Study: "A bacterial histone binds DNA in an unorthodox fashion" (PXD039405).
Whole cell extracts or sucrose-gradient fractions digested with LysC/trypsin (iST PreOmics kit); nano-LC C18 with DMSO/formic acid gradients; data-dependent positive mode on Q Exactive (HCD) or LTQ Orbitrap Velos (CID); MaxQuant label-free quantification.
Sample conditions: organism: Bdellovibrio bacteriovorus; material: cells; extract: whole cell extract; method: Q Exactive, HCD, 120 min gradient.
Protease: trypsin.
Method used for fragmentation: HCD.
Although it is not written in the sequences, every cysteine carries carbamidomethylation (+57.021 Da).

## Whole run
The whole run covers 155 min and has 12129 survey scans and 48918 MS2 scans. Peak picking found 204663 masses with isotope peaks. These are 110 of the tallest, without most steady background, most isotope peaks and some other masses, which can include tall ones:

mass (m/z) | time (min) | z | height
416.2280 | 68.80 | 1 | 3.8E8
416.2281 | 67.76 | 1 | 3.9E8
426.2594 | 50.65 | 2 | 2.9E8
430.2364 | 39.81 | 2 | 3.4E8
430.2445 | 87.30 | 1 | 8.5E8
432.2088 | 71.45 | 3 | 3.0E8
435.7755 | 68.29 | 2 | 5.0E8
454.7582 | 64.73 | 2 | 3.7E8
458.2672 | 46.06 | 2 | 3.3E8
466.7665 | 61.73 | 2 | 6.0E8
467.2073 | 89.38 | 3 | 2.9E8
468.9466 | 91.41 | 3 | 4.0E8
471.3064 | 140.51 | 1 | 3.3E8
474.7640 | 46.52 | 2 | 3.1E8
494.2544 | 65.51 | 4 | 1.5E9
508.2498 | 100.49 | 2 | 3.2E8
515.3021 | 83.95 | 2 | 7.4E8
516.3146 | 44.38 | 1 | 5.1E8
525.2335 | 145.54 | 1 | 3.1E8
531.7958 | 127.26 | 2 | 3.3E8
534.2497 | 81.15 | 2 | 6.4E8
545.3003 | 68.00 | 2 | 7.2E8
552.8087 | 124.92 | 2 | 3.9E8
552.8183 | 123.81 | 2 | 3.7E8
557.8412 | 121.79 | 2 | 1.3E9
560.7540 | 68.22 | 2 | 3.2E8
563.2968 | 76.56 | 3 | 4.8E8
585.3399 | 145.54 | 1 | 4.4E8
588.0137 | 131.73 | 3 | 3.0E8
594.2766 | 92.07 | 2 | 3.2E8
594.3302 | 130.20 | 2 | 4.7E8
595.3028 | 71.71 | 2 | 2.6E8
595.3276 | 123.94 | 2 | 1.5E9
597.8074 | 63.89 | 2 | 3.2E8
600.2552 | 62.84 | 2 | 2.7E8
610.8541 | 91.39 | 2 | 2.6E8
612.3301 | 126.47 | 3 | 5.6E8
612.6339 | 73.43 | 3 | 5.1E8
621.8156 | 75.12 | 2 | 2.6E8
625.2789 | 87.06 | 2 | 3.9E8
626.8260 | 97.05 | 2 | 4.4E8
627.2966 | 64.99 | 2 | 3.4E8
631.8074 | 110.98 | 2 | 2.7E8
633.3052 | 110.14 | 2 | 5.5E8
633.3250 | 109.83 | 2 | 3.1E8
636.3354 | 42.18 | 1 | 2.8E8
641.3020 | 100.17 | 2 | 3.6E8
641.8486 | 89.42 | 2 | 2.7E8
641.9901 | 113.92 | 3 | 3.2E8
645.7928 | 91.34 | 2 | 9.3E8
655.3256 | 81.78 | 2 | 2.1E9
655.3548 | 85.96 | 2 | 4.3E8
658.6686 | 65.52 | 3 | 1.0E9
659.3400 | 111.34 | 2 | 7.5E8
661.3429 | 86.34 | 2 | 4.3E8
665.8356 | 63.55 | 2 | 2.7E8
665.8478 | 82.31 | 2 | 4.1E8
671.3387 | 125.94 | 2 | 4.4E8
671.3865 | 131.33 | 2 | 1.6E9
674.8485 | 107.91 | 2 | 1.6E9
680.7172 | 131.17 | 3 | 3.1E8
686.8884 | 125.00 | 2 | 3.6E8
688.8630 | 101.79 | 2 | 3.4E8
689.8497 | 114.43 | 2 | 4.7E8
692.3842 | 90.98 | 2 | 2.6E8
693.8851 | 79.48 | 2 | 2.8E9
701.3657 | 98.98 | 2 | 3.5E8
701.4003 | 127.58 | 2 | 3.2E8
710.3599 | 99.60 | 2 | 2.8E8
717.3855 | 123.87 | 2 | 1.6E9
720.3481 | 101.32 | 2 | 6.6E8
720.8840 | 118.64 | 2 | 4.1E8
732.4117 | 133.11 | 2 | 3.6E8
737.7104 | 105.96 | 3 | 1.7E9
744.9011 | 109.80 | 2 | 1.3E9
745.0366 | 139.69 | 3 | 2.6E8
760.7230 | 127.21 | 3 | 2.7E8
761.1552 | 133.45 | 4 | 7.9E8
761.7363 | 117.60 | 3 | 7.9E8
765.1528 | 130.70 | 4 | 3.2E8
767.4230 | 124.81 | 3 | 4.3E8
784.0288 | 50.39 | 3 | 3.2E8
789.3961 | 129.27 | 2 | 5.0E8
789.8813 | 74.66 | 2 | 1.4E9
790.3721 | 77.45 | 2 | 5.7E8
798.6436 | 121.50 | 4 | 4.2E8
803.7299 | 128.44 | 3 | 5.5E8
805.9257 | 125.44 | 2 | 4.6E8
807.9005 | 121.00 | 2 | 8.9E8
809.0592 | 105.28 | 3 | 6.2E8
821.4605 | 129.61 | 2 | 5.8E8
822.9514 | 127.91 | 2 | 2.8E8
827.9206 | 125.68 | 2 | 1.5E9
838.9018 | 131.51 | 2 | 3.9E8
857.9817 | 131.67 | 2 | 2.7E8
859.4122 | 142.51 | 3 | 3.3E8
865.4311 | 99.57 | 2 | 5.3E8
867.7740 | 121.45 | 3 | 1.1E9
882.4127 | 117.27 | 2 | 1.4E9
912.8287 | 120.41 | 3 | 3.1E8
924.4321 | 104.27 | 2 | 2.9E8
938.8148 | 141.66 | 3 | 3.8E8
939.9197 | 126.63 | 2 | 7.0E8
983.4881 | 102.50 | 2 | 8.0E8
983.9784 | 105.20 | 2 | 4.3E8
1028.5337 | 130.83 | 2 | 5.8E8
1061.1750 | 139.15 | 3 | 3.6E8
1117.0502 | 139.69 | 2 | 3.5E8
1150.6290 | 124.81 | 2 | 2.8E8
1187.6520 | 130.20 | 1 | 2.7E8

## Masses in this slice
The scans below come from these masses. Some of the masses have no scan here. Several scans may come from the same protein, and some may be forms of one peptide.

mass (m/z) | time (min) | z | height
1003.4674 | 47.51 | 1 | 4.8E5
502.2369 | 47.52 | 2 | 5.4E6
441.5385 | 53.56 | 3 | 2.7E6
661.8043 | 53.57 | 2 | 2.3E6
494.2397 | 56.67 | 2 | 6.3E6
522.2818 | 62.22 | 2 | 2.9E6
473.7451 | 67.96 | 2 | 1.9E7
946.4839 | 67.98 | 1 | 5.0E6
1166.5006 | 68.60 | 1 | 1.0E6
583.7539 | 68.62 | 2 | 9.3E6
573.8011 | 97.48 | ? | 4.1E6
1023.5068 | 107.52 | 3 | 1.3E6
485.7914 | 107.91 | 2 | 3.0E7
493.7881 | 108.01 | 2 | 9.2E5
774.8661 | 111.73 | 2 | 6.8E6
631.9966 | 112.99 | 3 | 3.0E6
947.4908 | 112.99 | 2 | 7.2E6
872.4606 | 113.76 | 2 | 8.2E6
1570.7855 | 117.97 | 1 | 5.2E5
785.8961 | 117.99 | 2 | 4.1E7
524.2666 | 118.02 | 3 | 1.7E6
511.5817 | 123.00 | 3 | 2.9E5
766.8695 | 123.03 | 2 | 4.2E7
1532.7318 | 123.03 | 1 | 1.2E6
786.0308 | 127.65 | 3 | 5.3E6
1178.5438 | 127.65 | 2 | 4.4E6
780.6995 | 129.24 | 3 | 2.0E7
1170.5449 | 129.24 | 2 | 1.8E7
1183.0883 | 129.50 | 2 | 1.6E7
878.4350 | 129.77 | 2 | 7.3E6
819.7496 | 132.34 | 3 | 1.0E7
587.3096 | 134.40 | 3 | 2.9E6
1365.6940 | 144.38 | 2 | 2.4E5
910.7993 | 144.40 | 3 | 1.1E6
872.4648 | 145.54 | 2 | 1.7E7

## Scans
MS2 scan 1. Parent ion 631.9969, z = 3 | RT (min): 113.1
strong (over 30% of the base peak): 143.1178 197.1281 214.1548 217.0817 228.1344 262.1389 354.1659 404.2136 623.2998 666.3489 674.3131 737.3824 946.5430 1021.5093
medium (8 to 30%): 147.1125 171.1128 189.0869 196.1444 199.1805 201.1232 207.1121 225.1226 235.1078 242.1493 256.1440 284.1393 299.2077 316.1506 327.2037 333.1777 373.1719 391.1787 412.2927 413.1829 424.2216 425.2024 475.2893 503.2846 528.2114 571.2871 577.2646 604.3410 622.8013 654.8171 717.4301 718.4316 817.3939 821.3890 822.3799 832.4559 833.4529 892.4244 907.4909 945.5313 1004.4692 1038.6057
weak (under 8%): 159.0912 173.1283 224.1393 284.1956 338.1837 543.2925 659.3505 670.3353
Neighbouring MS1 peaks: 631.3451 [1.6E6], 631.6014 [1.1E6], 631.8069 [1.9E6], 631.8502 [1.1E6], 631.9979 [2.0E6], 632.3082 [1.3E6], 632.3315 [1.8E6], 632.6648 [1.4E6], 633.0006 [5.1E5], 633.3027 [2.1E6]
Proposed sequence: GLGVLGAGTM[Oxidation]GGGIAYVAADK
Match probability: 0.99
Other possibilities: n/a
Source protein: enoyl-CoA hydratase (Bd1836, Q6MM12)
Peak identities: {"143.1178": "a2", "147.1125": "y1", "171.1128": "b2", "228.1344": "b3", "242.1493": "int. LGA", "262.1389": "y2", "299.2077": "a4", "316.1506": "y3-NH3", "327.2037": "b4", "333.1777": "y3", "404.2136": "y4", "503.2846": "y5", "654.8171": "y14-H2O 2+", "666.3489": "y6", "737.3824": "y7", "832.4559": "y8-H2O", "833.4529": "y8-NH3", "907.4909": "y9"}

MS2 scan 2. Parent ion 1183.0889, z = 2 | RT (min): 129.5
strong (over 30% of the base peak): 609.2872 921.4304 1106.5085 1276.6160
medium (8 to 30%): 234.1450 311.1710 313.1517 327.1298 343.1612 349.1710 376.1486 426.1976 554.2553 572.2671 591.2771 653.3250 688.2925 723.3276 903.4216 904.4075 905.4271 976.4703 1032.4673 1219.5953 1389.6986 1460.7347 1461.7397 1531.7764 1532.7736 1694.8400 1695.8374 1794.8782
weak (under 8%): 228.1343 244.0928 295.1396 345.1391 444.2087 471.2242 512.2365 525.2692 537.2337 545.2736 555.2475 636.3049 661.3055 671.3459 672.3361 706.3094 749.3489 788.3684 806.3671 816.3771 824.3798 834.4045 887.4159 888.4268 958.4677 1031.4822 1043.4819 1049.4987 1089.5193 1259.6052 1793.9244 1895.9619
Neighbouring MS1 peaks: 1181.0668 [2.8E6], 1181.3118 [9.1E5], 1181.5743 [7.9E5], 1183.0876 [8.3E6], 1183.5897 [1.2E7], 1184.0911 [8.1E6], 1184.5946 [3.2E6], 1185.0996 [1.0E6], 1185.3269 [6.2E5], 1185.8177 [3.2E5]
Proposed sequence: GAVDQTVYAALGLGQPTNPYDSK
Match probability: 0.99
Other possibilities: n/a
Source protein: enoyl-CoA hydratase (Bd1836, Q6MM12)
Peak identities: {"228.1343": "b3", "234.1450": "y2", "244.0928": "int. DQ", "295.1396": "int. PTN-H2O", "313.1517": "int. PTN", "327.1298": "int. DQT-H2O", "343.1612": "b4", "345.1391": "int. DQT", "349.1710": "y3", "376.1486": "int. PYD", "444.2087": "int. VDQT", "471.2242": "b5", "512.2365": "y4", "554.2553": "b6-H2O", "555.2475": "b6-NH3", "572.2671": "b6", "591.2771": "y5-H2O", "609.2872": "y5", "653.3250": "b7-H2O", "688.2925": "int. PTNPYD", "706.3094": "y6-NH3", "723.3276": "y6", "806.3671": "y7-H2O", "824.3798": "y7", "834.4045": "b8", "887.4159": "b9-H2O", "888.4268": "b9-H2O isotope", "903.4216": "y8-H2O", "904.4075": "y8-NH3", "905.4271": "b9", "921.4304": "y8", "958.4677": "b10-H2O", "976.4703": "b10", "1031.4822": "y9-H2O", "1032.4673": "y9-NH3", "1049.4987": "y9", "1106.5085": "y10", "1219.5953": "y11", "1259.6052": "y12-NH3", "1276.6160": "y12", "1389.6986": "y13", "1460.7347": "y14", "1461.7397": "y14 isotope", "1531.7764": "y15", "1532.7736": "y15 isotope", "1694.8400": "y16", "1695.8374": "y16 isotope", "1793.9244": "y17"}

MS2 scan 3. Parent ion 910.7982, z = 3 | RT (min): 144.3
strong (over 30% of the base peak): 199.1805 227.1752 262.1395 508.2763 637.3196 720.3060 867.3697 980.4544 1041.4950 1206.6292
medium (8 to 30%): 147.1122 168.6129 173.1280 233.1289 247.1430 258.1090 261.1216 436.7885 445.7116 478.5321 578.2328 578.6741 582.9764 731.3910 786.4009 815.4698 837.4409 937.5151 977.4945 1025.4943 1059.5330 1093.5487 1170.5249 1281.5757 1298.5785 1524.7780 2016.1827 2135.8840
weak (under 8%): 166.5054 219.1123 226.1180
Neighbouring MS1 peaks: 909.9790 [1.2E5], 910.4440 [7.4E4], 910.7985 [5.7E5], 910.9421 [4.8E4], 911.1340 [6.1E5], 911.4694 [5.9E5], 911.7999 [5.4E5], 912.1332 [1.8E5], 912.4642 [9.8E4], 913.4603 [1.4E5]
Proposed sequence: LLLPYMGEAAFLLQEGM[Oxidation]SIEFVDK
Match probability: 0.90
Other possibilities: n/a
Source protein: enoyl-CoA hydratase (Bd1836, Q6MM12)
Peak identities: {"147.1122": "y1", "199.1805": "a2", "219.1123": "int. AF", "227.1752": "b2", "233.1289": "int. PY-CO", "247.1430": "int. FV", "258.1090": "int. QE", "261.1216": "int. PY", "262.1395": "y2", "508.2763": "y4", "637.3196": "y5", "837.4409": "y7", "977.4945": "y9-CH4SO", "1041.4950": "y9", "1170.5249": "y10", "1206.6292": "b11", "1281.5757": "y11-NH3", "1298.5785": "y11", "1524.7780": "y13"}

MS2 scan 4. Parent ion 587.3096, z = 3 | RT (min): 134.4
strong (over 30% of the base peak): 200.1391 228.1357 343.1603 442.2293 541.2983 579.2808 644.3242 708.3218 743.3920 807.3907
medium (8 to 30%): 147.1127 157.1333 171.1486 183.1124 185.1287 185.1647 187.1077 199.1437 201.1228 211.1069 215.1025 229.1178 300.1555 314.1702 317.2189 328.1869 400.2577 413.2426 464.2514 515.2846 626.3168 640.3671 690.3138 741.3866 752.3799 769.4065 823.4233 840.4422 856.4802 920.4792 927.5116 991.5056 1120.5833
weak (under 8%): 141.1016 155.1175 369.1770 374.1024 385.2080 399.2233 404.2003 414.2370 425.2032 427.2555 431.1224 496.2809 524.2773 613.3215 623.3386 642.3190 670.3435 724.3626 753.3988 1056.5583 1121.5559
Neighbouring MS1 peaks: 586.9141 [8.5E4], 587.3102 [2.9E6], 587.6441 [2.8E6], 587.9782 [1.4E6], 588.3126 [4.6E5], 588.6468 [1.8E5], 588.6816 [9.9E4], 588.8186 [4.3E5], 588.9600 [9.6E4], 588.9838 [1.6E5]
Proposed sequence: NLDVVVEAIVEDM[Oxidation]GIK
Match probability: 0.99
Other possibilities: n/a
Source protein: enoyl-CoA hydratase (Bd1836, Q6MM12)
Peak identities: {"147.1127": "y1", "157.1333": "int. AI-CO", "171.1486": "int. VV-CO", "185.1287": "int. AI", "187.1077": "int. DV-CO", "199.1437": "int. VV", "200.1391": "a2", "201.1228": "int. LD-CO", "211.1069": "b2-NH3", "215.1025": "int. DV", "228.1357": "b2", "229.1178": "int. LD", "300.1555": "int. VEA", "314.1702": "int. DVV", "317.2189": "y3", "328.1869": "int. LDV", "343.1603": "b3", "399.2233": "int. VVEA", "400.2577": "y4-CH4SO", "404.2003": "y7 2+", "414.2370": "a4", "425.2032": "b4-NH3", "427.2555": "int. LDVV", "442.2293": "b4", "464.2514": "y4", "515.2846": "y5-CH4SO", "524.2773": "b5-NH3", "541.2983": "b5", "579.2808": "y5", "623.3386": "b6-NH3", "640.3671": "b6", "644.3242": "y6-CH4SO", "690.3138": "y6-H2O", "708.3218": "y6", "743.3920": "y7-CH4SO", "752.3799": "b7-NH3", "769.4065": "b7", "807.3907": "y7", "840.4422": "b8", "856.4802": "y8-CH4SO", "920.4792": "y8", "927.5116": "y9-CH4SO", "991.5056": "y9", "1056.5583": "y10-CH4SO"}

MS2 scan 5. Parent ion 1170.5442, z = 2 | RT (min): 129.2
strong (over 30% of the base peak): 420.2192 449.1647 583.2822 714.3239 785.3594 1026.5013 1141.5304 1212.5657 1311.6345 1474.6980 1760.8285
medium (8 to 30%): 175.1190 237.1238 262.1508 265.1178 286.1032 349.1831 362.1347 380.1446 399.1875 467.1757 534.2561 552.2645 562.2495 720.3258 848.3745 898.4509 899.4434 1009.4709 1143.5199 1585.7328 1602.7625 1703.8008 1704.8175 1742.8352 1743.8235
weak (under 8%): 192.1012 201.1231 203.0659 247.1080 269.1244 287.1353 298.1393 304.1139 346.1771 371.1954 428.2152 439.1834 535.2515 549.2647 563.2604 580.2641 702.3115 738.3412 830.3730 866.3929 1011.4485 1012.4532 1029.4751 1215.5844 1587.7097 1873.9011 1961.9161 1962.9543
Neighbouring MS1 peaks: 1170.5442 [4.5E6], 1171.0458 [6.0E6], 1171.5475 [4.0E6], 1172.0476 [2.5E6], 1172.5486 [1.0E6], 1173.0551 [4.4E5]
Proposed sequence: YTDSIGTQYVADQLAMYASSR
Match probability: 0.99
Other possibilities: n/a
Source protein: enoyl-CoA hydratase (Bd1836, Q6MM12)
Peak identities: {"175.1190": "y1", "201.1231": "int. SI", "203.0659": "int. DS", "237.1238": "a2", "247.1080": "b2-H2O", "262.1508": "y2", "265.1178": "b2", "269.1244": "int. GTQ-H2O", "286.1032": "int. TDS-H2O", "287.1353": "int. GTQ", "304.1139": "int. TDS", "349.1831": "y3", "362.1347": "b3-H2O", "380.1446": "b3", "420.2192": "y4", "428.2152": "int. ADQL", "439.1834": "a4", "449.1647": "b4-H2O", "467.1757": "b4", "552.2645": "a5", "562.2495": "b5-H2O", "580.2641": "b5", "583.2822": "y5", "714.3239": "y6", "720.3258": "b7-H2O", "785.3594": "y7", "848.3745": "b8-H2O", "866.3929": "b8", "898.4509": "y8", "1009.4709": "y9-NH3", "1011.4485": "b9-H2O", "1012.4532": "b9-H2O isotope", "1026.5013": "y9", "1029.4751": "y19-H2O 2+", "1141.5304": "y10", "1212.5657": "y11", "1311.6345": "y12", "1474.6980": "y13", "1585.7328": "y14-NH3", "1602.7625": "y14", "1703.8008": "y15", "1704.8175": "y15 isotope", "1760.8285": "y16", "1873.9011": "y17"}

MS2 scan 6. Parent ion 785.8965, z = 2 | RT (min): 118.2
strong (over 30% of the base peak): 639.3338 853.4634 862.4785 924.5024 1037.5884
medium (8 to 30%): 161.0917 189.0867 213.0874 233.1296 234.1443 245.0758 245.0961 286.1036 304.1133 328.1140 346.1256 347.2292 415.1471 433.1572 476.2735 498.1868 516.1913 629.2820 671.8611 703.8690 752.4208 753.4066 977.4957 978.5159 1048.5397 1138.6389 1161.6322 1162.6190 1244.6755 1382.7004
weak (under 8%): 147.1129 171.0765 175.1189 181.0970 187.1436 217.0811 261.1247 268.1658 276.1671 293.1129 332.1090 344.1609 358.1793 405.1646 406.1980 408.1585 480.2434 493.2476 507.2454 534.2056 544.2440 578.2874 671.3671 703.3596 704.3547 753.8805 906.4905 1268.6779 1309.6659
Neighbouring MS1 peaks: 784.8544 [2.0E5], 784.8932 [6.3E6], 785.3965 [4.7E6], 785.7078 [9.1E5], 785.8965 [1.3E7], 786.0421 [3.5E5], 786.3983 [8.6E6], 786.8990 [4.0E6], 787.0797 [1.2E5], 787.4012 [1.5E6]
Proposed sequence: TSDETIATIYELSK
Match probability: 0.99
Other possibilities: n/a
Source protein: enoyl-CoA hydratase (Bd1836, Q6MM12)
Peak identities: {"147.1129": "y1", "161.0917": "a2", "171.0765": "b2-H2O", "189.0867": "b2", "217.0811": "int. DE-CO", "234.1443": "y2", "245.0758": "int. DE", "286.1036": "b3-H2O", "293.1129": "int. YE", "304.1133": "b3", "328.1140": "int. DET-H2O", "332.1090": "int. SDE", "346.1256": "int. DET", "347.2292": "y3", "405.1646": "a4", "406.1980": "int. IYE", "415.1471": "b4-H2O", "433.1572": "b4", "476.2735": "y4", "507.2454": "int. TIYE", "516.1913": "b5-H2O", "534.2056": "b5", "629.2820": "b6-H2O", "639.3338": "y5", "752.4208": "y6", "853.4634": "y7", "906.4905": "y8-H2O", "924.5024": "y8", "1037.5884": "y9", "1138.6389": "y10", "1382.7004": "y12"}

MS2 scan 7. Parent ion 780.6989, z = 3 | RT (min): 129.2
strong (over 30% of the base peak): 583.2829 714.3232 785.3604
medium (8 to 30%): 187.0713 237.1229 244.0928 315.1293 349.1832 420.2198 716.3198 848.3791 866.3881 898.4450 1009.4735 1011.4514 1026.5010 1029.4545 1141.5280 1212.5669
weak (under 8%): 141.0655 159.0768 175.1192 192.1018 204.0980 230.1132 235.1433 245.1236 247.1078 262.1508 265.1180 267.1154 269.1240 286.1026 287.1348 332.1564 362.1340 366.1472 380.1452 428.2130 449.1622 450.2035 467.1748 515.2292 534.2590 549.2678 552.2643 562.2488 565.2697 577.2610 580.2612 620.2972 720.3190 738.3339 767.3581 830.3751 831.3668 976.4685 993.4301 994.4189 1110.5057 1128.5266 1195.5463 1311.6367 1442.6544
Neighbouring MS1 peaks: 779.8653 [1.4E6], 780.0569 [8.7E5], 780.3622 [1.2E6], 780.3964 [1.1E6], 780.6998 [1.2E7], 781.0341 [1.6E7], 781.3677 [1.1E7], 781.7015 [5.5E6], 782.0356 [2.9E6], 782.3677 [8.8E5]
The same neutral mass as scan 5, in a different charge state and at about the same time. Recurring here: that scan's y5, y6, y7, y8, y9, y10, y11 and y12.
Proposed sequence: YTDSIGTQYVADQLAMYASSR
Match probability: 0.99
Other possibilities: n/a
Source protein: enoyl-CoA hydratase (Bd1836, Q6MM12)
Peak identities: {"141.0655": "int. GT-H2O", "159.0768": "int. GT", "175.1192": "y1", "187.0713": "int. AD", "230.1132": "int. TQ", "237.1229": "a2", "244.0928": "int. DQ", "245.1236": "y2-NH3", "247.1078": "b2-H2O", "262.1508": "y2", "265.1180": "b2", "269.1240": "int. GTQ-H2O", "287.1348": "int. GTQ", "315.1293": "int. ADQ", "332.1564": "y3-NH3", "349.1832": "y3", "362.1340": "b3-H2O", "366.1472": "int. AMY", "380.1452": "b3", "420.2198": "y4", "428.2130": "int. ADQL", "449.1622": "b4-H2O", "467.1748": "b4", "552.2643": "a5", "562.2488": "b5-H2O", "565.2697": "y5-H2O", "580.2612": "b5", "583.2829": "y5", "714.3232": "y6", "720.3190": "b7-H2O", "738.3339": "b7", "785.3604": "y7", "848.3791": "b8-H2O", "866.3881": "b8", "898.4450": "y8", "1009.4735": "y9-NH3", "1026.5010": "y9", "1029.4545": "b9", "1110.5057": "b10-H2O", "1128.5266": "b10", "1141.5280": "y10", "1195.5463": "y11-NH3", "1212.5669": "y11", "1311.6367": "y12", "1442.6544": "b13"}

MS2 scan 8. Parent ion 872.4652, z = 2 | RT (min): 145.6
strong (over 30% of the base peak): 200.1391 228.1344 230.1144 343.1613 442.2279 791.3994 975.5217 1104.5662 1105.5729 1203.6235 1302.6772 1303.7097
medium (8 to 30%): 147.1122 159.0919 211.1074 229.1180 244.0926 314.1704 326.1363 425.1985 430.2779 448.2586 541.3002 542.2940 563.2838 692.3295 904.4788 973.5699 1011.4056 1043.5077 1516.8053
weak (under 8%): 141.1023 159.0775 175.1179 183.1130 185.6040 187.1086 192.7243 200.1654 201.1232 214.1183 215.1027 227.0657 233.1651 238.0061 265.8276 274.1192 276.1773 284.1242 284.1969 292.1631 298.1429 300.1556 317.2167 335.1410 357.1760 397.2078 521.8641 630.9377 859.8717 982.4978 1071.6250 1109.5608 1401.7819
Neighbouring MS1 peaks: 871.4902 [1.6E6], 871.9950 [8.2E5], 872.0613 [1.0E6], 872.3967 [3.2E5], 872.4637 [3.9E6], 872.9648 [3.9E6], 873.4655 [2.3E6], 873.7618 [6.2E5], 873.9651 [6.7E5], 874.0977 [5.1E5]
Relative to scan 4, this peptide measures about 15.99 Da lighter. Recurring here: scan 4's b2, b3, b4, b5, y1 and y3. Shifted by that mass: that scan's y4 to 448.2586, y5 to 563.2838, y6 to 692.3295, y7 to 791.3994, y8 to 904.4788.
Proposed sequence: NLDVVVEAIVEDMGIK
Match probability: 0.99
Other possibilities: n/a
Source protein: enoyl-CoA hydratase (Bd1836, Q6MM12)
Peak identities: {"147.1122": "y1", "187.1086": "int. DV-CO", "200.1391": "a2", "201.1232": "int. LD-CO", "211.1074": "b2-NH3", "215.1027": "int. DV", "228.1344": "b2", "229.1180": "int. LD", "284.1969": "int. AIV", "300.1556": "int. VEA", "314.1704": "int. DVV", "317.2167": "y3", "326.1363": "b3-NH3", "343.1613": "b3", "425.1985": "b4-NH3", "442.2279": "b4", "448.2586": "y4", "541.3002": "b5", "563.2838": "y5", "692.3295": "y6", "791.3994": "y7", "904.4788": "y8", "975.5217": "y9", "1104.5662": "y10", "1105.5729": "y10 isotope", "1203.6235": "y11", "1302.6772": "y12", "1401.7819": "y13", "1516.8053": "y14"}

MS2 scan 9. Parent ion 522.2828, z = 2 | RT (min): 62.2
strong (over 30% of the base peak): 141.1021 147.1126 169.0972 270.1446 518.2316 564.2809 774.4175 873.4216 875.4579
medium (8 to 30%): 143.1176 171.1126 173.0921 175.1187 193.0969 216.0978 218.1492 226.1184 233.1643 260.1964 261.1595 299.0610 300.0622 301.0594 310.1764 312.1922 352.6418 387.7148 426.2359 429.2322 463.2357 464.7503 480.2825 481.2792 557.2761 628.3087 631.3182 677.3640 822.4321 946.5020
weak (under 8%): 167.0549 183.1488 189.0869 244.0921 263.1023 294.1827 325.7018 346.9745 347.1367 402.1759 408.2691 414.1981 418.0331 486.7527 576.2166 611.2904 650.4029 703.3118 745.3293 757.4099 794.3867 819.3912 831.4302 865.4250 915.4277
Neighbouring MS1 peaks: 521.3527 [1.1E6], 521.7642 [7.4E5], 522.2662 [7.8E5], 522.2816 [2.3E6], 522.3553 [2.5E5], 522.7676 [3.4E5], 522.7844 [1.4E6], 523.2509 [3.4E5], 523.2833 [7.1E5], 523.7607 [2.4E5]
Proposed sequence: PATPLTNMAK
Match probability: 0.99
Other possibilities: n/a
Source protein: enoyl-CoA hydratase (Bd1836, Q6MM12)
Peak identities: {"141.1021": "a2", "147.1126": "y1", "169.0972": "b2", "173.0921": "int. AT", "216.0978": "int. TN", "218.1492": "y2", "270.1446": "b3", "294.1827": "int. TPL-H2O", "312.1922": "int. TPL", "347.1367": "int. TNM", "387.7148": "y7 2+", "426.2359": "int. PLTN", "429.2322": "y8-H2O 2+", "463.2357": "y4", "464.7503": "y9-H2O 2+", "480.2825": "b5", "557.2761": "int. PLTNM", "564.2809": "y5", "628.3087": "int. PLTNMA", "677.3640": "y6", "774.4175": "y7", "875.4579": "y8", "946.5020": "y9"}

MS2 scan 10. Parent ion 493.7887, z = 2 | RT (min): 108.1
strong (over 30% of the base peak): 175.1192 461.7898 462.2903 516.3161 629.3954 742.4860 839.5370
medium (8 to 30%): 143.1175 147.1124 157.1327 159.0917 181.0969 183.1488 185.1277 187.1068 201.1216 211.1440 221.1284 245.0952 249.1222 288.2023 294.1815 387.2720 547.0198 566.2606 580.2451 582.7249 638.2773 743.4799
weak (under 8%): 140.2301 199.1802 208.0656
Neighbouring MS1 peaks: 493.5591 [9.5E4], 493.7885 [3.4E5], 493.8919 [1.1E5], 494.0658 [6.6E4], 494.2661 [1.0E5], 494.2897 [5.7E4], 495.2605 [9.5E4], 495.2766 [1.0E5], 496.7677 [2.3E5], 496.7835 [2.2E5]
Proposed sequence: M[Oxidation]PLIEVIR
Match probability: 0.99
Other possibilities: n/a
Source protein: enoyl-CoA hydratase (Bd1836, Q6MM12)
Peak identities: {"175.1192": "y1", "181.0969": "b2-CH4SO", "183.1488": "int. PL-CO", "211.1440": "int. PL", "245.0952": "b2", "288.2023": "y2", "294.1815": "b3-CH4SO", "387.2720": "y3", "461.7898": "prec-CH4SO 2+", "516.3161": "y4", "629.3954": "y5", "742.4860": "y6", "839.5370": "y7"}

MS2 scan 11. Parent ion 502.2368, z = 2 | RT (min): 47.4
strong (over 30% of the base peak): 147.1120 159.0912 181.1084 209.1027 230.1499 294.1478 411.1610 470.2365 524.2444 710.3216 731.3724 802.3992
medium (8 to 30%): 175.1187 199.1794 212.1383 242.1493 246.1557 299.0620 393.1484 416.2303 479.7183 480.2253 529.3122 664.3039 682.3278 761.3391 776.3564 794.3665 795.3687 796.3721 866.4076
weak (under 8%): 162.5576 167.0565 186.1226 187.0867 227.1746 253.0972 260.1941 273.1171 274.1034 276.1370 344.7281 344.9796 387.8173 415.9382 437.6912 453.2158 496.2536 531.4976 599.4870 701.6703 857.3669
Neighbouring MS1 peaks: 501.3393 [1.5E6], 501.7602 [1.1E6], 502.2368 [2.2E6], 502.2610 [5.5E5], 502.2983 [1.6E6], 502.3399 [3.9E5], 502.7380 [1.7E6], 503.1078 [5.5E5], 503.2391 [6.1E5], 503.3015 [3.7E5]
Proposed sequence: HASDLWM[Oxidation]K
Match probability: 0.99
Other possibilities: n/a
Source protein: enoyl-CoA hydratase (Bd1836, Q6MM12)
Peak identities: {"147.1120": "y1", "159.0912": "imm(W)", "181.1084": "a2", "209.1027": "b2", "230.1499": "y2-CH4SO", "274.1034": "int. ASD", "276.1370": "y2-H2O", "294.1478": "y2", "393.1484": "b4-H2O", "411.1610": "b4", "416.2303": "y3-CH4SO", "470.2365": "prec-CH4SO 2+", "480.2253": "y3", "496.2536": "a5", "524.2444": "b5", "529.3122": "y4-CH4SO", "682.3278": "a6", "710.3216": "b6", "731.3724": "y6-CH4SO", "795.3687": "y6", "857.3669": "b7", "866.4076": "y7"}

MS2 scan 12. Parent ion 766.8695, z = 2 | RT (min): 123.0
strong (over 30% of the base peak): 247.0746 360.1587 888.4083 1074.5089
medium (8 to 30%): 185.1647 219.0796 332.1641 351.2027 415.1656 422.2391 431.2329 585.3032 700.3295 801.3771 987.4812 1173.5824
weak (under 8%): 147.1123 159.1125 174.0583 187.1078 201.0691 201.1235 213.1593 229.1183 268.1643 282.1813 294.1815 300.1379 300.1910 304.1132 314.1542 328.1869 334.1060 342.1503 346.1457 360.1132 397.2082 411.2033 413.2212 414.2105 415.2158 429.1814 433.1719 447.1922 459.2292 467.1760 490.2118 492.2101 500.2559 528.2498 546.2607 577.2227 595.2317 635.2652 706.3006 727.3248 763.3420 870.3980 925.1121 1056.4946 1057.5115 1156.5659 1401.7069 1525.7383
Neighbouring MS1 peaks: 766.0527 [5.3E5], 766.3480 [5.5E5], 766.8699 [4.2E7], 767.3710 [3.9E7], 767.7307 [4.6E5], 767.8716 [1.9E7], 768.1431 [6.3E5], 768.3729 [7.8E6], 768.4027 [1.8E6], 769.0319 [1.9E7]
Proposed sequence: MDLVSVSTDYAGFK
Match probability: 0.99
Other possibilities: n/a
Source protein: enoyl-CoA hydratase (Bd1836, Q6MM12)
Peak identities: {"147.1123": "y1", "159.1125": "int. VS-CO", "185.1647": "int. LV-CO", "187.1078": "int. VS", "201.1235": "int. DL-CO", "213.1593": "int. LV", "219.0796": "a2", "229.1183": "int. DL", "247.0746": "b2", "282.1813": "int. LVS-H2O", "294.1815": "y2", "300.1910": "int. LVS", "304.1132": "int. STD", "328.1869": "int. DLV", "332.1641": "a3", "342.1503": "b3-H2O", "351.2027": "y3", "360.1587": "b3", "415.2158": "int. DLVS", "422.2391": "y4", "431.2329": "a4", "459.2292": "b4", "467.1760": "int. STDY", "528.2498": "b5-H2O", "546.2607": "b5", "585.3032": "y5", "700.3295": "y6", "801.3771": "y7", "870.3980": "y8-H2O", "888.4083": "y8", "987.4812": "y9", "1056.4946": "y10-H2O", "1074.5089": "y10", "1173.5824": "y11"}

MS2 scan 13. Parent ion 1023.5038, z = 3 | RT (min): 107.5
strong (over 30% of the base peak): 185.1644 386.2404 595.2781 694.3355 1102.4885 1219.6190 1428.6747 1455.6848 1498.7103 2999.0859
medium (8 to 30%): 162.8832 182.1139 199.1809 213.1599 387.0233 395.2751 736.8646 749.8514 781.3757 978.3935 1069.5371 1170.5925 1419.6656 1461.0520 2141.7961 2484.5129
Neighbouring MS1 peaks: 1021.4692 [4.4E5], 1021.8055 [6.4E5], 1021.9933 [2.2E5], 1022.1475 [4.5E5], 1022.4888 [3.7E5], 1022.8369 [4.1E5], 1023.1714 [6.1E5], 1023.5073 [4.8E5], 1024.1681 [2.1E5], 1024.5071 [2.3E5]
Proposed sequence: VIGECAGQMRPDAIIATNTSSLSVTEM[Oxidation]AK as its M+2 isotope
Match probability: 0.45
Other possibilities: VIGECAGQMRPDAIIATNTSSLSVTEMSK as its M+2 isotope (prob. 0.15)
More than one peptide fits the precursor and some of the fragments.
Source protein: enoyl-CoA hydratase (Bd1836, Q6MM12), if the peptide is right
Peak identities under the best match: {"185.1644": "a2", "213.1599": "b2", "595.2781": "y5", "694.3355": "y6", "749.8514": "b14 2+", "781.3757": "y7", "1219.6190": "y12-CH4SO", "1455.6848": "y14", "1498.7103": "b14"}

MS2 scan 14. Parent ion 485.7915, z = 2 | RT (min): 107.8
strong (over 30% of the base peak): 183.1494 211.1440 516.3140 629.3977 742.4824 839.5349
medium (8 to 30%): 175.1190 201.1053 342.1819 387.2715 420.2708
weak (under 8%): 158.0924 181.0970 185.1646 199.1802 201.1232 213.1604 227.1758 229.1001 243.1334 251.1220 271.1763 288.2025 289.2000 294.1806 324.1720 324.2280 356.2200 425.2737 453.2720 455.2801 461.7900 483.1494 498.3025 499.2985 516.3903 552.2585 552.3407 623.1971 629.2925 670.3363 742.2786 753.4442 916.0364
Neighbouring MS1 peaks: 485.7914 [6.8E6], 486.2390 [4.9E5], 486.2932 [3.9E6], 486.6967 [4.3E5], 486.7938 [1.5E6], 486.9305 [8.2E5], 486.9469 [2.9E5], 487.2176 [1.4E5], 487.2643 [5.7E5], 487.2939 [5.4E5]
Against scan 10, the neutral mass is about 15.99 Da lighter. Shared peaks include that scan's y1, y2, y3, y4, y5, y6 and y7. Moved by the same mass: scan 10's b2 to 229.1001.
Proposed sequence: MPLIEVIR
Match probability: 0.99
Other possibilities: n/a
Source protein: enoyl-CoA hydratase (Bd1836, Q6MM12)
Peak identities: {"158.0924": "y1-NH3", "175.1190": "y1", "183.1494": "int. PL-CO", "185.1646": "int. VI-CO", "199.1802": "int. LI-CO", "201.1053": "a2", "211.1440": "int. PL", "213.1604": "int. VI", "227.1758": "int. LI", "229.1001": "b2", "243.1334": "int. IE", "271.1763": "y2-NH3", "288.2025": "y2", "324.1720": "b3-H2O", "324.2280": "int. PLI", "342.1819": "b3", "356.2200": "int. LIE", "387.2715": "y3", "420.2708": "y7 2+", "453.2720": "int. PLIE", "498.3025": "y4-H2O", "516.3140": "y4", "552.3407": "int. PLIEV", "629.3977": "y5", "742.4824": "y6", "839.5349": "y7"}

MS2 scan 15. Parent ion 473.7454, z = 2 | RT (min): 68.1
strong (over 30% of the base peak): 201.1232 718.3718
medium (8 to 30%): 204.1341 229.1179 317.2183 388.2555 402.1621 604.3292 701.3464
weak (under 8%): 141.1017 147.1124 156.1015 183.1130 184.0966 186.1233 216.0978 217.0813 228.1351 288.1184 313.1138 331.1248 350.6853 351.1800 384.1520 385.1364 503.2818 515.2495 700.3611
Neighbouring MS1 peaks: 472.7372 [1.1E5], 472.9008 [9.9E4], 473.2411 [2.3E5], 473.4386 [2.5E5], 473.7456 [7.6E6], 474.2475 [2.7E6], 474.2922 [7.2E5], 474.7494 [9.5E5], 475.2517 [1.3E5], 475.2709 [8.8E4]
Proposed sequence: DLNTDALGK
Match probability: 0.99
Other possibilities: n/a
Source protein: enoyl-CoA hydratase (Bd1836, Q6MM12)
Peak identities: {"147.1124": "y1", "186.1233": "y2-H2O", "201.1232": "a2", "204.1341": "y2", "216.0978": "int. NT", "217.0813": "int. TD", "228.1351": "int. LN", "229.1179": "b2", "288.1184": "int. TDA", "313.1138": "int. NTD-H2O", "317.2183": "y3", "331.1248": "int. NTD", "350.6853": "y7-H2O 2+", "351.1800": "y7-NH3 2+", "388.2555": "y4", "402.1621": "int. NTDA", "503.2818": "y5", "604.3292": "y6", "700.3611": "y7-H2O", "701.3464": "y7-NH3", "718.3718": "y7"}

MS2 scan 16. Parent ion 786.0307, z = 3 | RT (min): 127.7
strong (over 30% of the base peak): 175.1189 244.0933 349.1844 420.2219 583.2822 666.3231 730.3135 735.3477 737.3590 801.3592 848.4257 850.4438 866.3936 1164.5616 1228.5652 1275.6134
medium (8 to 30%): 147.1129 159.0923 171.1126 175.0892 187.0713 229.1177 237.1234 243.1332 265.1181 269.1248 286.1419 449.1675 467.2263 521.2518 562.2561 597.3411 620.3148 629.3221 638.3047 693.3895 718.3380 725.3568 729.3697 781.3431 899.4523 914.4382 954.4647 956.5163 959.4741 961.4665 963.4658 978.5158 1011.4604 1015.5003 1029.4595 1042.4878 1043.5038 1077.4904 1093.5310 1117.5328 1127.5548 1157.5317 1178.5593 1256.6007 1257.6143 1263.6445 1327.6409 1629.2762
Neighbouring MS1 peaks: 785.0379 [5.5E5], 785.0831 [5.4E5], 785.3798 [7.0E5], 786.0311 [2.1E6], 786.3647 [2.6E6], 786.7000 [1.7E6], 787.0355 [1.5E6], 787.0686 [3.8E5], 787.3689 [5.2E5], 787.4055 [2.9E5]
Relative to scan 7, the neutral mass is about 16.00 Da heavier. The peaks in common include scan 7's b2, b8, b9, y1, y3, y4 and y5. Shifted by that mass: that scan's y6 to 730.3135, y7 to 801.3592, y8 to 914.4382, y9 to 1042.4878, y10 to 1157.5317.
Proposed sequence: YTDSIGTQYVADQLAM[Oxidation]YASSR
Match probability: 0.99
Other possibilities: n/a
Source protein: enoyl-CoA hydratase (Bd1836, Q6MM12)
Peak identities: {"175.1189": "y1", "237.1234": "a2", "265.1181": "b2", "286.1419": "int. VAD", "349.1844": "y3", "420.2219": "y4", "449.1675": "b4-H2O", "562.2561": "b5-H2O", "583.2822": "y5", "666.3231": "y6-CH4SO", "730.3135": "y6", "737.3590": "y7-CH4SO", "801.3592": "y7", "850.4438": "y8-CH4SO", "866.3936": "b8", "914.4382": "y8", "1011.4604": "b9-H2O", "1029.4595": "b9", "1042.4878": "y9", "1093.5310": "y10-CH4SO", "1157.5317": "y10", "1164.5616": "y11-CH4SO", "1228.5652": "y11", "1263.6445": "y12-CH4SO", "1327.6409": "y12"}

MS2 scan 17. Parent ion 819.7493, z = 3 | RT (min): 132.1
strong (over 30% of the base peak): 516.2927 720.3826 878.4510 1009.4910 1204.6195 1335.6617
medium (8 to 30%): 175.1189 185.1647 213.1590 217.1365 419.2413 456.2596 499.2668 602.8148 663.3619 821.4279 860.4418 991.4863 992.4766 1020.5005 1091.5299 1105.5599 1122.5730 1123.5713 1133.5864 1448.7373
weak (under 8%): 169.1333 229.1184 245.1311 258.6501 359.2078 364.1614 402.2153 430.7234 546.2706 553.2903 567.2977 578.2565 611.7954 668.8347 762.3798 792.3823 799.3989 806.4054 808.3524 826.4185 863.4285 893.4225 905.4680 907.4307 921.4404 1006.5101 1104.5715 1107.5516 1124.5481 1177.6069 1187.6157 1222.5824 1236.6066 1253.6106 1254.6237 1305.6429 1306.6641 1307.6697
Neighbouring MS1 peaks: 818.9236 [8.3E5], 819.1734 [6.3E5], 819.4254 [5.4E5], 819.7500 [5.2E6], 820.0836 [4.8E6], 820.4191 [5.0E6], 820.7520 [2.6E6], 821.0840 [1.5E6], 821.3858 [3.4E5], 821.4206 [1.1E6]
Proposed sequence: IVETPHEVDLAMIMGTGFPPFR
Match probability: 0.99
Other possibilities: n/a
Source protein: enoyl-CoA hydratase (Bd1836, Q6MM12)
Peak identities: {"175.1189": "y1", "185.1647": "a2", "213.1590": "b2", "217.1365": "int. MI-CO", "229.1184": "int. VE", "245.1311": "int. MI", "258.6501": "y4 2+", "364.1614": "int. PHE", "402.2153": "y3-NH3", "419.2413": "y3", "430.7234": "y8-H2O 2+", "499.2668": "y4-NH3", "516.2927": "y4", "567.2977": "b10 2+", "578.2565": "int. PHEVD", "602.8148": "b11 2+", "663.3619": "y5", "720.3826": "y6", "806.4054": "b7", "821.4279": "y7", "826.4185": "y15 2+", "860.4418": "y8-H2O", "878.4510": "y8", "905.4680": "b8", "991.4863": "y9-H2O", "1009.4910": "y9", "1020.5005": "b9", "1104.5715": "y10-H2O", "1105.5599": "y10-NH3", "1122.5730": "y10", "1123.5713": "y10 isotope", "1133.5864": "b10", "1204.6195": "b11", "1253.6106": "y11", "1254.6237": "y11 isotope", "1307.6697": "a12", "1335.6617": "b12", "1448.7373": "b13"}

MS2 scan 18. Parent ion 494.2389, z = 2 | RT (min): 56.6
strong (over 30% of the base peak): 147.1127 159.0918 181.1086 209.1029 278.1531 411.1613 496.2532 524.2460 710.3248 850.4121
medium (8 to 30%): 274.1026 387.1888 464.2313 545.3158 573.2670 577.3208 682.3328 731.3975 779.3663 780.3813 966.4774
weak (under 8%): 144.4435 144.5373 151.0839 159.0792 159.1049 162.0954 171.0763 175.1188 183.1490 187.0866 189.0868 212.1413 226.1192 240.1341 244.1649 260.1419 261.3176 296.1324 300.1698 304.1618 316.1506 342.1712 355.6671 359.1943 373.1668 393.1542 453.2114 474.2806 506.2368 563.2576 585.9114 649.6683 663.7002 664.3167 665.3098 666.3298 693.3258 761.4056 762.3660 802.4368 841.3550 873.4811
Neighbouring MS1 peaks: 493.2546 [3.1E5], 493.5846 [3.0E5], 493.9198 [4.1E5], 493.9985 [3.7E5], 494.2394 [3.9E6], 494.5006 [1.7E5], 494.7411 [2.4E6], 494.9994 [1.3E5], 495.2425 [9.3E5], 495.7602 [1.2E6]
Against scan 11, this peptide measures about 16.00 Da lighter. Recurring here: that scan's b2, b4, b5, b6 and y1. Moved by the same mass: that scan's y2 to 278.1531, y3 to 464.2313, y7 to 850.4121.
Proposed sequence: HASDLWMK
Match probability: 0.99
Other possibilities: n/a
Source protein: enoyl-CoA hydratase (Bd1836, Q6MM12)
Peak identities: {"147.1127": "y1", "159.0918": "imm(W)", "181.1086": "a2", "209.1029": "b2", "260.1419": "y2-H2O", "274.1026": "int. ASD", "278.1531": "y2", "296.1324": "b3", "300.1698": "int. LW", "316.1506": "int. SDL", "355.6671": "b6 2+", "387.1888": "int. ASDL", "393.1542": "b4-H2O", "411.1613": "b4", "464.2313": "y3", "496.2532": "a5", "506.2368": "b5-H2O", "524.2460": "b5", "577.3208": "y4", "682.3328": "a6", "710.3248": "b6", "850.4121": "y7"}

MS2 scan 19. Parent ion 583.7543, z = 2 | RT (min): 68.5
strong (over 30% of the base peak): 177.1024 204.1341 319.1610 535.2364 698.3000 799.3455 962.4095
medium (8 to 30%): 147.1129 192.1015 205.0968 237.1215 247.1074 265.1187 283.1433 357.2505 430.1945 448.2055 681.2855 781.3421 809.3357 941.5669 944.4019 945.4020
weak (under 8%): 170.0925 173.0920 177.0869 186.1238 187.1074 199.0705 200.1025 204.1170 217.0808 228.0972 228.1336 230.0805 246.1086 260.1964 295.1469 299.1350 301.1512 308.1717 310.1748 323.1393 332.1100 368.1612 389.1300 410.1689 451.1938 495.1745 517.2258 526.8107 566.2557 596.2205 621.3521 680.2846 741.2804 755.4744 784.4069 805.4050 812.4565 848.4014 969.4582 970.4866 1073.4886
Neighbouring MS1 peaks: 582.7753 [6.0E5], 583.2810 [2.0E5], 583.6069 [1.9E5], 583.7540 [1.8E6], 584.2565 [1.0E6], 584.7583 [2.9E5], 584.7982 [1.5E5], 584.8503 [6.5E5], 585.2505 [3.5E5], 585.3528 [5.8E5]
Proposed sequence: GFYTYSEDGK
Match probability: 0.99
Other possibilities: n/a
Source protein: enoyl-CoA hydratase (Bd1836, Q6MM12)
Peak identities: {"147.1129": "y1", "177.1024": "a2", "186.1238": "y2-H2O", "187.1074": "y2-NH3", "199.0705": "int. SE-H2O", "204.1341": "y2", "205.0968": "b2", "217.0808": "int. SE", "237.1215": "int. YT-CO", "247.1074": "int. YT-H2O", "265.1187": "int. YT", "301.1512": "y3-H2O", "319.1610": "y3", "332.1100": "int. SED", "368.1612": "b3", "389.1300": "int. SEDG", "430.1945": "y4-H2O", "448.2055": "y4", "451.1938": "b4-H2O", "495.1745": "int. YSED", "517.2258": "y5-H2O", "535.2364": "y5", "680.2846": "y6-H2O", "698.3000": "y6", "781.3421": "y7-H2O", "799.3455": "y7", "944.4019": "y8-H2O", "962.4095": "y8"}

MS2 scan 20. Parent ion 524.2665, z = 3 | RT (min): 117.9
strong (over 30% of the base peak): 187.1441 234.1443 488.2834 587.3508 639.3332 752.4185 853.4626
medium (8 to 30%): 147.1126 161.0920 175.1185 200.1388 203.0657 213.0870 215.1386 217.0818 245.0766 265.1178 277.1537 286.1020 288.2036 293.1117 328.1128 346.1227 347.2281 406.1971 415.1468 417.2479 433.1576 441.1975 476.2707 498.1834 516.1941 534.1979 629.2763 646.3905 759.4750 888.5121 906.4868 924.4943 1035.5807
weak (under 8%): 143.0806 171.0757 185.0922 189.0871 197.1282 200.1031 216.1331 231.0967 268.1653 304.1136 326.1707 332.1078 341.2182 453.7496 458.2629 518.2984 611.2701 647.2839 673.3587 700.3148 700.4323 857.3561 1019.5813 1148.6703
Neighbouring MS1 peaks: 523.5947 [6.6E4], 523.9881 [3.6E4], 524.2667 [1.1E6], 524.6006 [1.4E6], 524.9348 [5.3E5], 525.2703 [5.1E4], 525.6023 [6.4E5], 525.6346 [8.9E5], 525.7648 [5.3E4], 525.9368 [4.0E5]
The same neutral mass as scan 6, at another charge and at about the same time. Recurring here: that scan's y1, y2, y3, y4, y5, y6, y7 and y8.
Proposed sequence: TSDETIATIYELSK
Match probability: 0.99
Other possibilities: n/a
Source protein: enoyl-CoA hydratase (Bd1836, Q6MM12)
Peak identities: {"147.1126": "y1", "161.0920": "a2", "171.0757": "b2-H2O", "187.1441": "int. TI-CO", "189.0871": "b2", "197.1282": "int. TI-H2O", "203.0657": "int. SD", "213.0870": "int. ET-H2O", "215.1386": "int. TI", "216.1331": "y2-H2O", "217.0818": "int. DE-CO", "231.0967": "int. ET", "234.1443": "y2", "245.0766": "int. DE", "265.1178": "int. YE-CO", "277.1537": "int. IY", "286.1020": "b3-H2O", "293.1117": "int. YE", "304.1136": "b3", "328.1128": "int. DET-H2O", "332.1078": "int. SDE", "346.1227": "int. DET", "347.2281": "y3", "406.1971": "int. IYE", "415.1468": "b4-H2O", "433.1576": "b4", "453.7496": "y8-H2O 2+", "458.2629": "y4-H2O", "476.2707": "y4", "516.1941": "b5-H2O", "534.1979": "b5", "629.2763": "b6-H2O", "639.3332": "y5", "647.2839": "b6", "700.3148": "b7-H2O", "752.4185": "y6", "853.4626": "y7", "906.4868": "y8-H2O", "924.4943": "y8", "1019.5813": "y9-H2O"}

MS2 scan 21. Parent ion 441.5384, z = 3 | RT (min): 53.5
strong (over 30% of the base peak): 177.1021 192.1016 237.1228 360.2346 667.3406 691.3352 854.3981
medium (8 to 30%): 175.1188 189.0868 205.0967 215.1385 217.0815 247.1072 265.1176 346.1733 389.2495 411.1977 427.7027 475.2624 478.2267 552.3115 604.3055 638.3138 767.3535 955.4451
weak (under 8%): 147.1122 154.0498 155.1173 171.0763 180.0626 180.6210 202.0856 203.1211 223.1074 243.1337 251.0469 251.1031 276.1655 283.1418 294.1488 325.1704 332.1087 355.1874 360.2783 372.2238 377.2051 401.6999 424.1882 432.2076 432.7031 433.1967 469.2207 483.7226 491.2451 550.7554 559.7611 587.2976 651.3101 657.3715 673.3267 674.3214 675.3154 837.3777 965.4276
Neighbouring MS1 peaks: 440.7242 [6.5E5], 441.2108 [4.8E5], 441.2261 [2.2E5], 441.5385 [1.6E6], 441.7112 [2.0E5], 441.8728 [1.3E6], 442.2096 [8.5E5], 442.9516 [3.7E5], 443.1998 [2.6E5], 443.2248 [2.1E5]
Relative to scan 19, this peptide measures about 156.10 Da heavier. The peaks in common include that scan's b2. Shifted by that mass: scan 19's y2 to 360.2346 (y3 here), y3 to 475.2624 (y4 here), y4 to 604.3055 (y5 here), y5 to 691.3352 (y6 here), y6 to 854.3981 (y7 here).
Proposed sequence: GFYTYSEDGKR
Match probability: 0.99
Other possibilities: n/a
Source protein: enoyl-CoA hydratase (Bd1836, Q6MM12)
Peak identities: {"175.1188": "y1", "177.1021": "a2", "180.6210": "y3 2+", "189.0868": "int. SE-CO", "205.0967": "b2", "217.0815": "int. SE", "223.1074": "int. YS-CO", "237.1228": "int. YT-CO", "247.1072": "int. YT-H2O", "251.1031": "int. YS", "265.1176": "int. YT", "332.1087": "int. SED", "346.1733": "y6 2+", "360.2346": "y3", "427.7027": "y7 2+", "469.2207": "y8-H2O 2+", "475.2624": "y4", "478.2267": "y8 2+", "550.7554": "y9-H2O 2+", "559.7611": "y9 2+", "604.3055": "y5", "673.3267": "y6-H2O", "691.3352": "y6", "837.3777": "y7-NH3", "854.3981": "y7", "955.4451": "y8"}
Apparently also in the isolation window: IEFNTEK (2+, m/z 440.72): y1 147.1122, b2 243.1337, y3 377.2051, y4 491.2451, y5 638.3138, y6 767.3535

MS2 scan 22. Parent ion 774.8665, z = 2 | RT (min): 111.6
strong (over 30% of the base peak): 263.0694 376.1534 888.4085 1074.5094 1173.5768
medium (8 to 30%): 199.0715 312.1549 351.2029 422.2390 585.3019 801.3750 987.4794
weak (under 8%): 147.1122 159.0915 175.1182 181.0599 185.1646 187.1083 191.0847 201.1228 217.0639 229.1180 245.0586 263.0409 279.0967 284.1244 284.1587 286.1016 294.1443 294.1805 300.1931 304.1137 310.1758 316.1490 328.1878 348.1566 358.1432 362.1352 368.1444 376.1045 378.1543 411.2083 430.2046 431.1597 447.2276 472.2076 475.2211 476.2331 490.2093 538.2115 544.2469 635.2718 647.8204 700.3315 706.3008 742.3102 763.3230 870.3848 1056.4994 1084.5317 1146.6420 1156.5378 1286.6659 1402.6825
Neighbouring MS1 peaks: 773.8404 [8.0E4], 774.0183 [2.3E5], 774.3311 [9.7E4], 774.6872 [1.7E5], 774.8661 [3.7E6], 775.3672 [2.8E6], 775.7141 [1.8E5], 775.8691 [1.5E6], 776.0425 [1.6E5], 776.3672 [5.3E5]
Compared with scan 12, the neutral mass is about 15.99 Da heavier. Shared peaks include that scan's y4, y5, y6, y7, y8, y9, y10 and y11. Shifted by that mass: scan 12's b2 to 263.0694, b3 to 376.1534, b4 to 475.2211.
Proposed sequence: M[Oxidation]DLVSVSTDYAGFK
Match probability: 0.99
Other possibilities: n/a
Source protein: enoyl-CoA hydratase (Bd1836, Q6MM12)
Peak identities: {"147.1122": "y1", "187.1083": "int. VS", "199.0715": "b2-CH4SO", "201.1228": "int. DL-CO", "229.1180": "int. DL", "245.0586": "b2-H2O", "263.0694": "b2", "279.0967": "int. DY", "286.1016": "int. STD-H2O", "294.1805": "y2", "300.1931": "int. LVS", "304.1137": "int. STD", "312.1549": "b3-CH4SO", "328.1878": "int. DLV", "348.1566": "a3", "351.2029": "y3", "358.1432": "b3-H2O", "376.1534": "b3", "422.2390": "y4", "447.2276": "a4", "475.2211": "b4", "544.2469": "b5-H2O", "585.3019": "y5", "700.3315": "y6", "801.3750": "y7", "888.4085": "y8", "987.4794": "y9", "1056.4994": "y10-H2O", "1074.5094": "y10", "1173.5768": "y11", "1286.6659": "y12"}

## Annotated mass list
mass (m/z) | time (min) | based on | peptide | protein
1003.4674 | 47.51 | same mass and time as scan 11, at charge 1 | HASDLWM[Oxidation]K | enoyl-CoA hydratase (Q6MM12)
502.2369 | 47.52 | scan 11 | HASDLWM[Oxidation]K | enoyl-CoA hydratase (Q6MM12)
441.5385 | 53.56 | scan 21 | GFYTYSEDGKR | enoyl-CoA hydratase (Q6MM12)
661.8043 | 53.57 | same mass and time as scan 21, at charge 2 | GFYTYSEDGKR | enoyl-CoA hydratase (Q6MM12)
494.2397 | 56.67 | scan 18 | HASDLWMK | enoyl-CoA hydratase (Q6MM12)
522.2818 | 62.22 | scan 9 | PATPLTNMAK | enoyl-CoA hydratase (Q6MM12)
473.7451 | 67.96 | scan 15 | DLNTDALGK | enoyl-CoA hydratase (Q6MM12)
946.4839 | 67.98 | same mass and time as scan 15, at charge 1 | DLNTDALGK | enoyl-CoA hydratase (Q6MM12)
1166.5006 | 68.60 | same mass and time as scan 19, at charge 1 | GFYTYSEDGK | enoyl-CoA hydratase (Q6MM12)
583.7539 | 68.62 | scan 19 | GFYTYSEDGK | enoyl-CoA hydratase (Q6MM12)
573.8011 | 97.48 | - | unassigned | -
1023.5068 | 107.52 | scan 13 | VIGECAGQMRPDAIIATNTSSLSVTEM[Oxidation]AK as its M+2 isotope (only a guess) | enoyl-CoA hydratase (Q6MM12), if the peptide is right
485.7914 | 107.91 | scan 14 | MPLIEVIR | enoyl-CoA hydratase (Q6MM12)
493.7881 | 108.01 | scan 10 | M[Oxidation]PLIEVIR | enoyl-CoA hydratase (Q6MM12)
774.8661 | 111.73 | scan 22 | M[Oxidation]DLVSVSTDYAGFK | enoyl-CoA hydratase (Q6MM12)
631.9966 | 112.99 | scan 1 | GLGVLGAGTM[Oxidation]GGGIAYVAADK | enoyl-CoA hydratase (Q6MM12)
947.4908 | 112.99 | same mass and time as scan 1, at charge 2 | GLGVLGAGTM[Oxidation]GGGIAYVAADK | enoyl-CoA hydratase (Q6MM12)
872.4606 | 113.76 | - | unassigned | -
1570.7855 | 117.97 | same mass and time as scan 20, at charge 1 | TSDETIATIYELSK | enoyl-CoA hydratase (Q6MM12)
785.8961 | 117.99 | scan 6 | TSDETIATIYELSK | enoyl-CoA hydratase (Q6MM12)
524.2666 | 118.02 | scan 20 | TSDETIATIYELSK | enoyl-CoA hydratase (Q6MM12)
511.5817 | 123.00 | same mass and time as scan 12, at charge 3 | MDLVSVSTDYAGFK | enoyl-CoA hydratase (Q6MM12)
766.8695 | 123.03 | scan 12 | MDLVSVSTDYAGFK | enoyl-CoA hydratase (Q6MM12)
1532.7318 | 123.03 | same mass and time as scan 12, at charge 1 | MDLVSVSTDYAGFK | enoyl-CoA hydratase (Q6MM12)
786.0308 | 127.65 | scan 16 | YTDSIGTQYVADQLAM[Oxidation]YASSR | enoyl-CoA hydratase (Q6MM12)
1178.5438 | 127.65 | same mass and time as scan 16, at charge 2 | YTDSIGTQYVADQLAM[Oxidation]YASSR | enoyl-CoA hydratase (Q6MM12)
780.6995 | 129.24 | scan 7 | YTDSIGTQYVADQLAMYASSR | enoyl-CoA hydratase (Q6MM12)
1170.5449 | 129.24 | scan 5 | YTDSIGTQYVADQLAMYASSR | enoyl-CoA hydratase (Q6MM12)
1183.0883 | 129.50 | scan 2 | GAVDQTVYAALGLGQPTNPYDSK | enoyl-CoA hydratase (Q6MM12)
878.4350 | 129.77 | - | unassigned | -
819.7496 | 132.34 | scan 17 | IVETPHEVDLAMIMGTGFPPFR | enoyl-CoA hydratase (Q6MM12)
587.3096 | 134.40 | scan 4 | NLDVVVEAIVEDM[Oxidation]GIK | enoyl-CoA hydratase (Q6MM12)
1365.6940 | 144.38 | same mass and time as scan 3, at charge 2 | LLLPYMGEAAFLLQEGM[Oxidation]SIEFVDK | enoyl-CoA hydratase (Q6MM12)
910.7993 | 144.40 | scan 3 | LLLPYMGEAAFLLQEGM[Oxidation]SIEFVDK | enoyl-CoA hydratase (Q6MM12)
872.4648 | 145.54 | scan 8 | NLDVVVEAIVEDMGIK | enoyl-CoA hydratase (Q6MM12)

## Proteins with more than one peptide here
- Scans 1, 2, 3, 4, 5, 6, 7, 8, 9, 10, 11, 12, 14, 15, 16, 17, 18, 19, 20, 21 and 22: 14 peptides of enoyl-CoA hydratase (Bd1836, Q6MM12). These scans cover residues 320-340, 348-356, 360-367, 383-412, 463-470, 474-487, 507-530, 591-624, 647-668, 674-694 and 701-710 of its 717 residues. Scan 13 may belong here too.